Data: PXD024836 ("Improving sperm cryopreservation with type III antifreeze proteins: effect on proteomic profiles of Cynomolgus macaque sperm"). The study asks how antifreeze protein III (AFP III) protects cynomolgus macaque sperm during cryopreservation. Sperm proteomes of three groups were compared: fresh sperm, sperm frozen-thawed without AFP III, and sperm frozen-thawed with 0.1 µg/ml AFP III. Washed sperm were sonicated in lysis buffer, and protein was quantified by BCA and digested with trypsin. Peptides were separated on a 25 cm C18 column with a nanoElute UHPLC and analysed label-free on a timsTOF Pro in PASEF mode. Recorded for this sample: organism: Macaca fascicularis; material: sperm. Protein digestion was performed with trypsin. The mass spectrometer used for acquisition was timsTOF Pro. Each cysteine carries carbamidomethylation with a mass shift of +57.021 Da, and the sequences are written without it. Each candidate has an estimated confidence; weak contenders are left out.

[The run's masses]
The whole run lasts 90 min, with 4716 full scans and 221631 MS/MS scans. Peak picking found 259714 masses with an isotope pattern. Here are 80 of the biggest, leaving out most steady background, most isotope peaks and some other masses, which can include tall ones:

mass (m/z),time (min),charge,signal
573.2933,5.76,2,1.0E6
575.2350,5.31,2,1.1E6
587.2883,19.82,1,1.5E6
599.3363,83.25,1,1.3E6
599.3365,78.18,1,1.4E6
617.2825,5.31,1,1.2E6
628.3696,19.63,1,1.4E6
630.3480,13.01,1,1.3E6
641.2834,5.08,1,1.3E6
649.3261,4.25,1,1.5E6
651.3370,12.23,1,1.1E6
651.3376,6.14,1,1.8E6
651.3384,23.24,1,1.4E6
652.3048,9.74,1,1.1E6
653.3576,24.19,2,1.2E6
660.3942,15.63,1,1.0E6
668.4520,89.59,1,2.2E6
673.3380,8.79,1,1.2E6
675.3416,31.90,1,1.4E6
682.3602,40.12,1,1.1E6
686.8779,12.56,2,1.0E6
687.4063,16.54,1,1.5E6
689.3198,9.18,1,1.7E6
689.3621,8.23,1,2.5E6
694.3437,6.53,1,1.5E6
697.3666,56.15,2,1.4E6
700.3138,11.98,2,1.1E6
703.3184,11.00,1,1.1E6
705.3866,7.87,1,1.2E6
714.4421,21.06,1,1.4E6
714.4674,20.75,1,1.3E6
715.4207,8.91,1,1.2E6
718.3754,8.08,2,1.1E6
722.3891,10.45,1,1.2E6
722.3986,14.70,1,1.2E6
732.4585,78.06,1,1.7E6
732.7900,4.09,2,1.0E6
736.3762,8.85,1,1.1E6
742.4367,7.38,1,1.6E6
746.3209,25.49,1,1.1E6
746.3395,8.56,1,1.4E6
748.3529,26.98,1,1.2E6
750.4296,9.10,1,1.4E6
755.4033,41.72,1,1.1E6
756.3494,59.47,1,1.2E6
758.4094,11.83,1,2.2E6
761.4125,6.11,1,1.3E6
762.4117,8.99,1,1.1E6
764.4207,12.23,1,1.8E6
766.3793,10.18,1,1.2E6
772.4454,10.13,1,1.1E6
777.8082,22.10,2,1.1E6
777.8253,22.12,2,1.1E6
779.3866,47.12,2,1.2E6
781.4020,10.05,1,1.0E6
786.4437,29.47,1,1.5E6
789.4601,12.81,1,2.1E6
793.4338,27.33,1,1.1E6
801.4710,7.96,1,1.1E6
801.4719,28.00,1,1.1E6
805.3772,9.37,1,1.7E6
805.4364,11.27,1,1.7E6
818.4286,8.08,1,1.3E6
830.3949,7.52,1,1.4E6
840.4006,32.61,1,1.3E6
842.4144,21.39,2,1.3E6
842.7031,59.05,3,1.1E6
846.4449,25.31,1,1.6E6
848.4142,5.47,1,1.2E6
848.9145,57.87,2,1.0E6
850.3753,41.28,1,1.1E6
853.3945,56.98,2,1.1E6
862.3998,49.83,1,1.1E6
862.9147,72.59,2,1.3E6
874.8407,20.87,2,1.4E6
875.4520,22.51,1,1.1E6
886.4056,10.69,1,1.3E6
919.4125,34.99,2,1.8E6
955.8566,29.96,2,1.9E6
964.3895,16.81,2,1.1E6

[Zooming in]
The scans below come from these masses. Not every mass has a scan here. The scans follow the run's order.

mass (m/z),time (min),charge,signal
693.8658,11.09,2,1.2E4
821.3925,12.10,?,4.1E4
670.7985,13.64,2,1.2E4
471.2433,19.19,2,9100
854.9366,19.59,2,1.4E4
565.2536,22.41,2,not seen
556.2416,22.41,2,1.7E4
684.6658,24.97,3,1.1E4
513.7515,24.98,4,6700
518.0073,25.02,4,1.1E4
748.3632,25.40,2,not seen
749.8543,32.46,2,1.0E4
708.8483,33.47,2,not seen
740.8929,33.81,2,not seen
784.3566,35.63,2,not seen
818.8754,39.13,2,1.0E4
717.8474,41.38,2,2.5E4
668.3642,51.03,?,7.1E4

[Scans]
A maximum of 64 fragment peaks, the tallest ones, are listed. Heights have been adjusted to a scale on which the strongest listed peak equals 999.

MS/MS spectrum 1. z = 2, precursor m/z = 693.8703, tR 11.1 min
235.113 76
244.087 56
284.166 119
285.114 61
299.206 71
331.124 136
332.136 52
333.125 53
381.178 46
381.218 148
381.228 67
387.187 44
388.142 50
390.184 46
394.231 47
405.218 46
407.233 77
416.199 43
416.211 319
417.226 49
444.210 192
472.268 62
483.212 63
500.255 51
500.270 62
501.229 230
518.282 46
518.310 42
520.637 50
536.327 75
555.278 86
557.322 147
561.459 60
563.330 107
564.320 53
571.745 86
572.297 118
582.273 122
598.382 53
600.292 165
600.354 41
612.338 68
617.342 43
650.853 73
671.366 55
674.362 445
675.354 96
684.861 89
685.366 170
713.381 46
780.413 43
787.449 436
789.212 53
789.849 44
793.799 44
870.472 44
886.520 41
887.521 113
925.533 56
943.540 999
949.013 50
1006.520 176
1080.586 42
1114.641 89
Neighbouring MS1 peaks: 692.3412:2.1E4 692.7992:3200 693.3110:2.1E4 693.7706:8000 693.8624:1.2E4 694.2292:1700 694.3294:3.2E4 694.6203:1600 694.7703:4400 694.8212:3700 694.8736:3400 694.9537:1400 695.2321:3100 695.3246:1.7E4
Fragment assignments: y2 +HK 284.166, y3 +P 381.228, y4 +H 518.282, y5 +V 617.342, y6 +G 674.362, y7 +I 787.449, y7++ 394.231, y8 +V 886.520, y9 +G 943.540, y9++ 472.268, y11++ +GI 557.322, b4 331.124, b5 +I 444.210, b6 +G 501.229, b7 +V 600.292, b8 +I 713.381, b11 +GVH 1006.520, y4-H2O 500.270, b6-H2O 483.212, b7-H2O 582.273, a5 416.211, a7 572.297, parent-H2O++ 684.861, parent-NH3++ 685.366
Potential peptides: {"SGEGIGVIGVHPHK": "99%"}

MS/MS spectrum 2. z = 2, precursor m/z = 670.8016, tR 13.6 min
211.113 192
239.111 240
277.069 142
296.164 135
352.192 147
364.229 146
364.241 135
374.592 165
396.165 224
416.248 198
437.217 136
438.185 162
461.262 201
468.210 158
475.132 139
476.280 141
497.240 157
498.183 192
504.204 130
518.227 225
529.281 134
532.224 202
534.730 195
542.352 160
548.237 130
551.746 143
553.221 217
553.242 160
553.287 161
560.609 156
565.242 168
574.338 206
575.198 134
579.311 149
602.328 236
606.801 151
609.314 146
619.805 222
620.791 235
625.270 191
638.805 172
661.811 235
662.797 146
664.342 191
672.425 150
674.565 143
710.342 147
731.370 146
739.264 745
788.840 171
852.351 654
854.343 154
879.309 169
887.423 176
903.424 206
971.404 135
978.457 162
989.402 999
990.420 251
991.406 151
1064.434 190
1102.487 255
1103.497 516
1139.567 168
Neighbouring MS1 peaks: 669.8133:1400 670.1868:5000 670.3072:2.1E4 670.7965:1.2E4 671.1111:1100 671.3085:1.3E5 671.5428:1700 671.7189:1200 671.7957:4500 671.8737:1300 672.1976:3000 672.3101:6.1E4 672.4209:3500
Fragment assignments: y3 +CMK 438.185, y6 +ADD 739.264, y7 +L 852.351, y8 +H 989.402, y9 +L 1102.487, y9++ 551.746, b2 +TH 239.111, b3 +L 352.192, b5 +HL 602.328, b8 +ADD 903.424, b9++ +C 532.224, y8-H2O 971.404, a2 211.113, a5 574.338, internal LHL 364.229
Potential peptides: {"THLHLADDCMK": "99%"}

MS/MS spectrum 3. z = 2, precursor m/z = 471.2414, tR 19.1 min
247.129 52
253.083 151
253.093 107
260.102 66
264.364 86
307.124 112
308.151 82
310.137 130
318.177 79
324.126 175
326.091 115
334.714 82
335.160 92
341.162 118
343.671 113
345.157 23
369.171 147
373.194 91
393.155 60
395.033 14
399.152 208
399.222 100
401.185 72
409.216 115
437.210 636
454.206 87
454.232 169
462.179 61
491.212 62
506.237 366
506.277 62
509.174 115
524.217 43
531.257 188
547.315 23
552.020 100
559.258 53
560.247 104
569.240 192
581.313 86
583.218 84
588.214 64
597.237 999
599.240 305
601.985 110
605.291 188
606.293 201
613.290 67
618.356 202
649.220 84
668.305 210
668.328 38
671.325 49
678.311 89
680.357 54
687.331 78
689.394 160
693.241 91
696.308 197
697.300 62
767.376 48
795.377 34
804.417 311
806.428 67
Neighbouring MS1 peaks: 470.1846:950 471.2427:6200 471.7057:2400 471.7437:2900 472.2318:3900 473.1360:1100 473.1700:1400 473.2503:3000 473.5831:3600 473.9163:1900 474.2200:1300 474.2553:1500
Fragment assignments: y5 618.356, y6 +A 689.394, y7 +D 804.417, b2 +HD 253.093, b3 +A 324.126, b4 +L 437.210, b5 +C 597.237, b6 +V 696.308, b7 +V 795.377, a4 409.216, a5 569.240, a7 767.376, internal ALC 345.157
Potential peptides: {"HDALCVVK": "99%"}

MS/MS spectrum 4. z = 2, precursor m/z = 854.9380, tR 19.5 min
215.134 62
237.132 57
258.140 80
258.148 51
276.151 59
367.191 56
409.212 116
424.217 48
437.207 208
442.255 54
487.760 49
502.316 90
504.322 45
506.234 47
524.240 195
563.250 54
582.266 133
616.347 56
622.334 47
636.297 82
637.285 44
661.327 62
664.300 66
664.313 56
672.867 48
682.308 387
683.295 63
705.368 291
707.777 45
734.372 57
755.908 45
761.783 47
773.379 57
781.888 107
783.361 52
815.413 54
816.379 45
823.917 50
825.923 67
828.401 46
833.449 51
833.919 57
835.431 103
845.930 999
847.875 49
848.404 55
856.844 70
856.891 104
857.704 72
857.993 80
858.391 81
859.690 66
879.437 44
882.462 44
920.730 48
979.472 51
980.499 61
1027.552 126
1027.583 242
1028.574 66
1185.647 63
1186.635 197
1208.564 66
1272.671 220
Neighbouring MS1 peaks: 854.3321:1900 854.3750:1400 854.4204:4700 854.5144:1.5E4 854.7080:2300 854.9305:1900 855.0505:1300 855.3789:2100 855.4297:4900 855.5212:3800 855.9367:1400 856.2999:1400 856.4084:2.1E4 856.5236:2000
Fragment assignments: y2 +EK 276.151, y4 +LL 502.316, y9 1027.583, y11 +GT 1185.647, y12 +S 1272.671, y13++ +H 705.368, b4 437.207, b5 +S 524.240, b7 +GT 682.308, b10 +PVT 979.472, b15++ 781.888, y2-H2O 258.148, b5-H2O 506.234, b6-H2O 563.250, b7-H2O 664.300, b15-NH3++ 773.379, a4 409.212, parent-H2O++ 845.930, internal VH 237.132
Potential peptides: {"EAVHSGTPVTNNLLEK": "99%"}

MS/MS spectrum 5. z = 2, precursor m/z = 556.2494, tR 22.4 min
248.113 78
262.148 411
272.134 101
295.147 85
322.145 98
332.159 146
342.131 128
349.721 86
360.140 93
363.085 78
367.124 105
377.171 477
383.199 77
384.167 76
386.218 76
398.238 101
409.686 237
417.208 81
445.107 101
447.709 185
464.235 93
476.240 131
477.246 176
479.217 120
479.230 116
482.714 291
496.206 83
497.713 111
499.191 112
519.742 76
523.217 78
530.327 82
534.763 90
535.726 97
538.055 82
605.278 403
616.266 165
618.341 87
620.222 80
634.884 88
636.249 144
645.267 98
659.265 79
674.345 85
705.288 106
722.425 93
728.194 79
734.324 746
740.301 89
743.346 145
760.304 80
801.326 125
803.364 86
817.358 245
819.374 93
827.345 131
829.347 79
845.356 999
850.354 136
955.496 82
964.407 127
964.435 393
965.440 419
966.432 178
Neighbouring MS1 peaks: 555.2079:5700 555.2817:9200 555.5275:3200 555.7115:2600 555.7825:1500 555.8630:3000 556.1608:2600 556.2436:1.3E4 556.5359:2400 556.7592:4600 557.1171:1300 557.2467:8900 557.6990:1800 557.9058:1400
Fragment assignments: y2 +SR 262.148, y3 +D 377.171, y4 +V 476.240, y5 +E 605.278, y6 +E 734.324, y7 +T[-18.0106] 817.358, y8 +F 964.435, y8++ 482.714, b2 +FF 295.147, b5 +T[-18.0106]EE 636.249, b7 +VD 850.354, y8 isotope 965.440
Potential peptides: {"FFT[-18.0106]EEVDSR": "90%"}

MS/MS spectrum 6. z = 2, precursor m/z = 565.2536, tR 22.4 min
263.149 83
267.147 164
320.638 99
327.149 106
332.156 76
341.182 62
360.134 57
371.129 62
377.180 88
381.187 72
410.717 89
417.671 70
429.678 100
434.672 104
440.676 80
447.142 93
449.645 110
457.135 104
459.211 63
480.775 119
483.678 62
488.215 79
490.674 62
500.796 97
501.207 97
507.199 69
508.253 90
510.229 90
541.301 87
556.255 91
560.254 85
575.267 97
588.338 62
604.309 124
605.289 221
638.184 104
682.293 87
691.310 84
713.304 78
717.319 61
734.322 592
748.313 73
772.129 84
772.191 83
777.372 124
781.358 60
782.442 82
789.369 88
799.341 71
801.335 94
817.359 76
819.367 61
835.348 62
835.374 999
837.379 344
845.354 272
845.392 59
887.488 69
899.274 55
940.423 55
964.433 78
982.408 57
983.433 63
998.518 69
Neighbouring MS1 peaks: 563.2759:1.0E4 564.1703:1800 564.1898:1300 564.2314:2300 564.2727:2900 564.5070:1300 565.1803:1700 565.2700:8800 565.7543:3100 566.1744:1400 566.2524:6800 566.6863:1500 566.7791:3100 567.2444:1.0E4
Against scan 5, the neutral mass is about 18.01 Da heavier. Recurring here: that scan's y3, y5 and y6. Moved by the same mass: that scan's y7 to 835.374.
Fragment assignments: y3 +DSR 377.180, y5 +EV 605.289, y6 +E 734.322, y7 +T 835.374, y6-NH3 717.319, y7-H2O 817.359, y8-H2O 964.433, a2 267.147, parent-H2O++ 556.255, internal TEEV 459.211
Potential peptides: {"FFTEEVDSR": "95%"}

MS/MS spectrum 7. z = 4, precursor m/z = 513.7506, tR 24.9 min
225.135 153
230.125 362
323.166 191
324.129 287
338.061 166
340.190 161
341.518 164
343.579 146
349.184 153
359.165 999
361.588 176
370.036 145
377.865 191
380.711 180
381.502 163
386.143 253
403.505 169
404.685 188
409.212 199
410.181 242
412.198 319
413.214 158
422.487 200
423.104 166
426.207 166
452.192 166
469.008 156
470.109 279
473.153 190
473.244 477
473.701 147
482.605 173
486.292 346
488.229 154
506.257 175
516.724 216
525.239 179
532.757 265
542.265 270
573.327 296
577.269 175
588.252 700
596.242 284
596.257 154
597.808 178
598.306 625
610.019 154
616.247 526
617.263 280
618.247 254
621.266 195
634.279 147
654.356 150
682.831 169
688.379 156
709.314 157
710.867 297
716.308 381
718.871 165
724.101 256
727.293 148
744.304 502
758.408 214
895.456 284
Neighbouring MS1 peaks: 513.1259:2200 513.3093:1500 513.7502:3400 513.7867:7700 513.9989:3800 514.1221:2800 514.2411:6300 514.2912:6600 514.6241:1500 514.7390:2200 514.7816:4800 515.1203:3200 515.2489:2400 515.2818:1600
Fragment assignments: y5 573.327, y7 +AN 758.408, y11++ 597.808, y12++ +L 654.356, y10-NH3++ 532.757, b6-H2O 727.293
Potential peptides: {"[-17.0265]-QFTPCQLLADHANSPNKK": "60%", "another sequence or form": "40%"}

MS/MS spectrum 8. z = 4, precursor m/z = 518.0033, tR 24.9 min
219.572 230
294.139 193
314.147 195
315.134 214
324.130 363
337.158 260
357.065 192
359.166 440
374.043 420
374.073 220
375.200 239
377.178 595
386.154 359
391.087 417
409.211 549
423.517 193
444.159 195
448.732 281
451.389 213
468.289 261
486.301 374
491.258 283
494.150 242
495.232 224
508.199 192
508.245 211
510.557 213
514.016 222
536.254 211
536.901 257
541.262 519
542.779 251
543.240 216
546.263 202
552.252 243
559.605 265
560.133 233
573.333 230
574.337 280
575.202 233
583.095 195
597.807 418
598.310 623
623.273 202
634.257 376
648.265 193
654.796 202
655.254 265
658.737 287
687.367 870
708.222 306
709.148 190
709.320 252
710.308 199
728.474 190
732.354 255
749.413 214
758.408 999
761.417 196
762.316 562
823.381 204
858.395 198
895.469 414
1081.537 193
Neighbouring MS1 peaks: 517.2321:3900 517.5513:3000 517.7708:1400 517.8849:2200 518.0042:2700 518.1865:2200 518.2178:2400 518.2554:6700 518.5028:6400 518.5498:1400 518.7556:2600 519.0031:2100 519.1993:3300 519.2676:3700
Fragment assignments: y4 486.301, y5 +S 573.333, y6 +N 687.367, y7 +A 758.408, y8 +H 895.469, y10 +AD 1081.537, y10++ 541.262, y11++ +L 597.807, b3 +QFT 377.178, b5 +PC 634.257, b6 +Q 762.316, y4-H2O 468.289, b3-H2O 359.166
Potential peptides: {"QFTPCQLLADHANSPNKK": "99%"}

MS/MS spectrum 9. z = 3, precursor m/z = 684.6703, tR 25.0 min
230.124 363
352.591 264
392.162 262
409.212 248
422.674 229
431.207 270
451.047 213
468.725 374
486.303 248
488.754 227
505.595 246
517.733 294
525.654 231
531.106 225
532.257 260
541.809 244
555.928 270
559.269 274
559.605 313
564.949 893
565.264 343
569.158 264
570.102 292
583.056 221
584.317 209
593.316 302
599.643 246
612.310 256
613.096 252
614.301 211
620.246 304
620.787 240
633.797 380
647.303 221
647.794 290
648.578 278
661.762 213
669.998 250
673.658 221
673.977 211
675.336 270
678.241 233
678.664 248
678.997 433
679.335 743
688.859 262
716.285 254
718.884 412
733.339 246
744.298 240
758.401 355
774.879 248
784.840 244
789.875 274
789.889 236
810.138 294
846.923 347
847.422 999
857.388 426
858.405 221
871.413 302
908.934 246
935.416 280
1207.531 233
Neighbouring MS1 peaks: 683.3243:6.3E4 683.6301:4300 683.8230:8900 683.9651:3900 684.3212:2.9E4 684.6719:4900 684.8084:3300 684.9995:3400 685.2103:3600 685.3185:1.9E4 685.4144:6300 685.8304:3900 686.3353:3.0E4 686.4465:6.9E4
Fragment assignments: none made
Potential peptides: no peptide assigned

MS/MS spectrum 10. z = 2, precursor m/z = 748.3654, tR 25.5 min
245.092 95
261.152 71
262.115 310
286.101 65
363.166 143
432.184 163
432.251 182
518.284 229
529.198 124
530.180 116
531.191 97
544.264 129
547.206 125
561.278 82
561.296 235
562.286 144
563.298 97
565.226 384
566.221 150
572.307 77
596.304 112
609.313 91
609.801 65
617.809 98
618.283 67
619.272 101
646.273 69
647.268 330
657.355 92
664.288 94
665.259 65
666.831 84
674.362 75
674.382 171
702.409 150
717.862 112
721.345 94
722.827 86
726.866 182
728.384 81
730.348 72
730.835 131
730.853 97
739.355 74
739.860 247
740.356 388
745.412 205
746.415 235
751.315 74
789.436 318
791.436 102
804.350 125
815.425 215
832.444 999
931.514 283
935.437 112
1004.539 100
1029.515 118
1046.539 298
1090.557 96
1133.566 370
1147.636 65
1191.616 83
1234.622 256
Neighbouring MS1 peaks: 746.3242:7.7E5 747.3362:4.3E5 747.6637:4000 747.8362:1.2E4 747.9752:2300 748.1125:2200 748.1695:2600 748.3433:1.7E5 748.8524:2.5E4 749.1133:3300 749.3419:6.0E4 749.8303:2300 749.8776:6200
Fragment assignments: y2 +NK 261.152, y3 +K[+43.0058] 432.251, y4 +E 561.296, y5 +I 674.382, y6 +A 745.412, y7 +S 832.444, y8 +V 931.514, y9 +D 1046.539, y10 +S 1133.566, y11 +T 1234.622, y11++ 617.809, b2 +FN 262.115, b3 +T 363.166, b5 +SD 565.226, b6 +V 664.288, b7 +S 751.315, b9 +AI 935.437, b11++ +EK[+43.0058] 618.283, y4-NH3 544.264, y5-NH3 657.355, y6-NH3 728.384, y7-NH3 815.425, y9-NH3 1029.515, b2-NH3 245.092, b4-H2O 432.184, b5-H2O 547.206, b6-H2O 646.273, b6-NH3 647.268, b8-H2O 804.350, parent-H2O++ 739.355, parent-NH3++ 739.860, parent-NH3++ isotope 740.356
Potential peptides: {"FNTSDVSAIEK[+43.0058]NK": "90%"}

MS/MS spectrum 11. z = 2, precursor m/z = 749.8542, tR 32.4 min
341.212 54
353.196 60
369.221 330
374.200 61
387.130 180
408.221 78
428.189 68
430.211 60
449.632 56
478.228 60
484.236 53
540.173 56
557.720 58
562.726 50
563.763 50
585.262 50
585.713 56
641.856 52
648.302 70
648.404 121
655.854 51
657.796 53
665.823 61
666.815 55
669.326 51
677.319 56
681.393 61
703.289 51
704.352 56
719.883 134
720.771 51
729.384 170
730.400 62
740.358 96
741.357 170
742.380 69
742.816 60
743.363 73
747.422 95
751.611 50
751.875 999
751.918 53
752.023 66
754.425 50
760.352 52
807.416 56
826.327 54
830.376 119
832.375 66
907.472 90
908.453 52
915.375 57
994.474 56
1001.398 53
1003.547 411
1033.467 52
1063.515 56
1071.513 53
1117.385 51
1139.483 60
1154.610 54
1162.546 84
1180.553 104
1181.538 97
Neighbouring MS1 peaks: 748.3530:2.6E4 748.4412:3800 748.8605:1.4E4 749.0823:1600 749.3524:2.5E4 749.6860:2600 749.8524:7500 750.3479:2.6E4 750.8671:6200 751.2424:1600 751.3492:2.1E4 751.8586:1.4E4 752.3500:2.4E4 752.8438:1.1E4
Fragment assignments: y3 +PPR 369.221, y7 830.376, y9 +QL 1071.513, y12++ +GMA 665.823, b5 428.189, b7 +QL 669.326, parent-NH3++ 741.357
Potential peptides: {"PAGMAQLTNMDPPR": "35%", "another sequence or form": "65%"}

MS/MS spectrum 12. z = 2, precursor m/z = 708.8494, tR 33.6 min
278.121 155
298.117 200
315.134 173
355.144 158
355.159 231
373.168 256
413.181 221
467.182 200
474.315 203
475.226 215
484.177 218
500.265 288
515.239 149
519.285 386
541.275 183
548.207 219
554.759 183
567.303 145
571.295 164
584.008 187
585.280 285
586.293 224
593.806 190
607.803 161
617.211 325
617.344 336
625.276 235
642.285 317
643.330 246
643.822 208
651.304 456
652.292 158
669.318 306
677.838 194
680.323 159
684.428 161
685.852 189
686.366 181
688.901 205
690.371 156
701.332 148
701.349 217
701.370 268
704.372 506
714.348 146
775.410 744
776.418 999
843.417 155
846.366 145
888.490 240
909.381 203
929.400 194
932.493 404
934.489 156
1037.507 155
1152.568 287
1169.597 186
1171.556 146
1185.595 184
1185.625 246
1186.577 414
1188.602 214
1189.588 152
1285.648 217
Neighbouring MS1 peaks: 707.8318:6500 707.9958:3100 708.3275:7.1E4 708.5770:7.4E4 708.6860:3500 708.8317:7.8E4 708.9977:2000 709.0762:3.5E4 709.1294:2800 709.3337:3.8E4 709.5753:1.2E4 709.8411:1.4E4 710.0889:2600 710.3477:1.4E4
Fragment assignments: y5 617.344, y6 +S 704.372, y7 +A 775.410, y8 +L 888.490, y11 +NSN[-17.0265] 1186.577, y11++ 593.806, y12 +V 1285.648, y12++ 643.330, b6 642.285, y4-H2O 500.265, y6-H2O 686.366, y11-NH3++ 585.280
Potential peptides: {"MVNSN[-17.0265]LASVEELK": "35%", "MVN[-17.0265]SNLASVEELK": "35%", "another sequence or form": "30%"}
Localization is not certain.

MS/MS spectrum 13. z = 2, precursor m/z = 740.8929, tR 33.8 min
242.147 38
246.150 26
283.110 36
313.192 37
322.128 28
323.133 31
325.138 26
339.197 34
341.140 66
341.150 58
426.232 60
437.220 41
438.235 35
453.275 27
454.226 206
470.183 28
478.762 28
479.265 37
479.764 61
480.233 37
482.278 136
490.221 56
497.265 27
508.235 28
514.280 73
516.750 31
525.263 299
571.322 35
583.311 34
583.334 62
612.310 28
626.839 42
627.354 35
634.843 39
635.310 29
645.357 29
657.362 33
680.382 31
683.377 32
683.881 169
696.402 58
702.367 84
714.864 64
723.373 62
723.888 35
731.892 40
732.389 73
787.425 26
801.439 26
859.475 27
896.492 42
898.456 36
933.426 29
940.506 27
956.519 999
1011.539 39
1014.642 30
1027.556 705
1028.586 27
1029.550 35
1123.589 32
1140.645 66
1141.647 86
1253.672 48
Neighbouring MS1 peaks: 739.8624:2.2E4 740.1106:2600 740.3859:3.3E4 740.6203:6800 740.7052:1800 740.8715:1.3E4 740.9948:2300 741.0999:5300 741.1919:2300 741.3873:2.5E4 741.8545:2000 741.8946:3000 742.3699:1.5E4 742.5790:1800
Fragment assignments: y4 482.278, y5 +T 583.334, y6 +L 696.402, y7 +Y 859.475, y8 +P 956.519, y8++ 478.762, y9 +A 1027.556, y9++ 514.280, y10 +I 1140.645, y11++ +Q 634.843, y12++ +P 683.377, b3 +DPQ 341.150, b4 +I 454.226, b5 +A 525.263, b8 +PYL 898.456, b3-H2O 323.133, b5-NH3 508.235, a4 426.232, a5 497.265, parent-H2O++ 731.892, parent-NH3++ 732.389, internal QI 242.147, internal PQI 339.197, internal PYLTH 612.310, y10 isotope 1141.647
Potential peptides: {"DPQIAPYLTHGIR": "90%", "DPQIAPYLTHGLR": "10%"}
These differ only by I and L, which have the same mass.

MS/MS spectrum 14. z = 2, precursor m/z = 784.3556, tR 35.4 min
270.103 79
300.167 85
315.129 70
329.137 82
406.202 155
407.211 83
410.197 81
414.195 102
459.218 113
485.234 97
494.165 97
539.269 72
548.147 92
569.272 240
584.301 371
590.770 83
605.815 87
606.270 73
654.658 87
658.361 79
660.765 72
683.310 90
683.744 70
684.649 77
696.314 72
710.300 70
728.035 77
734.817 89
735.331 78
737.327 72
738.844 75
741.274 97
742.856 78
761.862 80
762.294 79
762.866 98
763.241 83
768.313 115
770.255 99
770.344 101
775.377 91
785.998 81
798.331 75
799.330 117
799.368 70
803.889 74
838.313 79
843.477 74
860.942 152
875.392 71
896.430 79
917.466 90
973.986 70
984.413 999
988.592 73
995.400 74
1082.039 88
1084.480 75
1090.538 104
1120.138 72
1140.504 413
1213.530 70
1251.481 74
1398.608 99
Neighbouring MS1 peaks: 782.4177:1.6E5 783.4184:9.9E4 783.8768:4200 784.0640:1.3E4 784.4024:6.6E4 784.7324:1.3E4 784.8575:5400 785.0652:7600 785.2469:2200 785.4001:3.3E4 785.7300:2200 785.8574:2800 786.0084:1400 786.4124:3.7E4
Fragment assignments: y3 +CVK 406.202, y4 +Y 569.272, y5 +N 683.310, y6 +D 798.331, y7 +W 984.413, y9 +GV 1140.504, y10++ +A 606.270, y13++ +AAD 734.817, b6 485.234, b7 +V 584.301, b5-H2O 410.197, internal ADAG 315.129
Potential peptides: {"VAADAGVWDNYCVK": "99%"}

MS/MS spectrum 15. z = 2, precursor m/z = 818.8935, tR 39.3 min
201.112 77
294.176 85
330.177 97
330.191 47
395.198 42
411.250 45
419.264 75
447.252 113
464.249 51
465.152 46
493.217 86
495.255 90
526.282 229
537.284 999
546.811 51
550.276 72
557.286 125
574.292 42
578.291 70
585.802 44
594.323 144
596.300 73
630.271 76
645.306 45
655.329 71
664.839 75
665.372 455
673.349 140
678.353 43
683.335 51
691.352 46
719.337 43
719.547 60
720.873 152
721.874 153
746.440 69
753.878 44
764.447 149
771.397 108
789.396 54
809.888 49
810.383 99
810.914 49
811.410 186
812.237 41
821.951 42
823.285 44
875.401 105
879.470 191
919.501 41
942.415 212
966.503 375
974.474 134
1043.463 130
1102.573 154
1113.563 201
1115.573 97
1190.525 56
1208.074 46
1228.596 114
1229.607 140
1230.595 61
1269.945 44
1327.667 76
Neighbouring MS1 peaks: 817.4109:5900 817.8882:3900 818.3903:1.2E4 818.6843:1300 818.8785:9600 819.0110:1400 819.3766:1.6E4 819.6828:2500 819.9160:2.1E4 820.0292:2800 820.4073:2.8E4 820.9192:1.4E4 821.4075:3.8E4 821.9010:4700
Fragment assignments: y3 +WCK 493.217, y4 +H 630.271, y7 +PSQ 942.415, y8 +T 1043.463, y9 +F 1190.525, y10++ +V 645.306, b4 447.252, b5 +F 594.323, b3-H2O 330.177, a4 419.264, parent-H2O++ 809.888, parent-NH3++ 810.383
Potential peptides: {"VTFVFTPSQHWCK": "99%"}

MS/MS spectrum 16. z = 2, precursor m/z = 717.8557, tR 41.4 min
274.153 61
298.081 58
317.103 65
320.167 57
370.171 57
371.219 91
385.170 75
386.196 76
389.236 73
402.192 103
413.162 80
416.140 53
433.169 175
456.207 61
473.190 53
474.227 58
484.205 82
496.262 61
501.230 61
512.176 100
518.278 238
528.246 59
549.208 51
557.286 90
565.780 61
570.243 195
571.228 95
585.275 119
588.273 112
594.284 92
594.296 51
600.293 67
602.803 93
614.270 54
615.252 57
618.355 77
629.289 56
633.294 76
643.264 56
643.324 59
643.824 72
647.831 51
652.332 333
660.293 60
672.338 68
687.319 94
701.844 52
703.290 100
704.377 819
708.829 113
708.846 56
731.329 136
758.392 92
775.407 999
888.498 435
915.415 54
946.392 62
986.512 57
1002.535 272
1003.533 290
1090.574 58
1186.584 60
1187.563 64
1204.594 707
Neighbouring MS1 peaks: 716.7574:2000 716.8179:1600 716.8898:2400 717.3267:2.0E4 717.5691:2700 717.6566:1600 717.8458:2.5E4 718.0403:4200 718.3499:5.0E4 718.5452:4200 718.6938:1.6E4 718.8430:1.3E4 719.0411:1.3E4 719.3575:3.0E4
Fragment assignments: y3 +ELK 389.236, y4 +E 518.278, y6 +SV 704.377, y7 +A 775.407, y8 +L 888.498, y9 +N 1002.535, y11 +N[+0.9840]S 1204.594, y11++ 602.803, y12++ +V 652.332, b4 433.169, b6 +NL 660.293, b7 +A 731.329, y3-H2O 371.219, y7-NH3 758.392, y11-H2O 1186.584, y11-NH3 1187.563, y11-NH3++ 594.296, y12-H2O++ 643.324, y12-NH3++ 643.824, b4-NH3 416.140, b6-NH3 643.264, parent-H2O++ 708.846, y9 isotope 1003.533
Potential peptides: {"MVN[+0.9840]SNLASVEELK": "90%"}

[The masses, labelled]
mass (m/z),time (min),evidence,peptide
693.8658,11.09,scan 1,SGEGIGVIGVHPHK
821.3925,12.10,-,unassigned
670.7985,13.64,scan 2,THLHLADDCMK
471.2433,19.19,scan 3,HDALCVVK
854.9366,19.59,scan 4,EAVHSGTPVTNNLLEK
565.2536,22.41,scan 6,FFTEEVDSR
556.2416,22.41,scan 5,FFT[-18.0106]EEVDSR
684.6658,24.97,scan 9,unassigned
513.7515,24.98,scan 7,[-17.0265]-QFTPCQLLADHANSPNKK (uncertain)
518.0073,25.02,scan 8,QFTPCQLLADHANSPNKK
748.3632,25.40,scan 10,FNTSDVSAIEK[+43.0058]NK
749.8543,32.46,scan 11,PAGMAQLTNMDPPR (only a guess)
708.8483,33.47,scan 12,MVNSN[-17.0265]LASVEELK (only a guess)
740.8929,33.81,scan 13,DPQIAPYLTHGIR
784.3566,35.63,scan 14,VAADAGVWDNYCVK
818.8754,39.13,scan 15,VTFVFTPSQHWCK
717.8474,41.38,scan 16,MVN[+0.9840]SNLASVEELK
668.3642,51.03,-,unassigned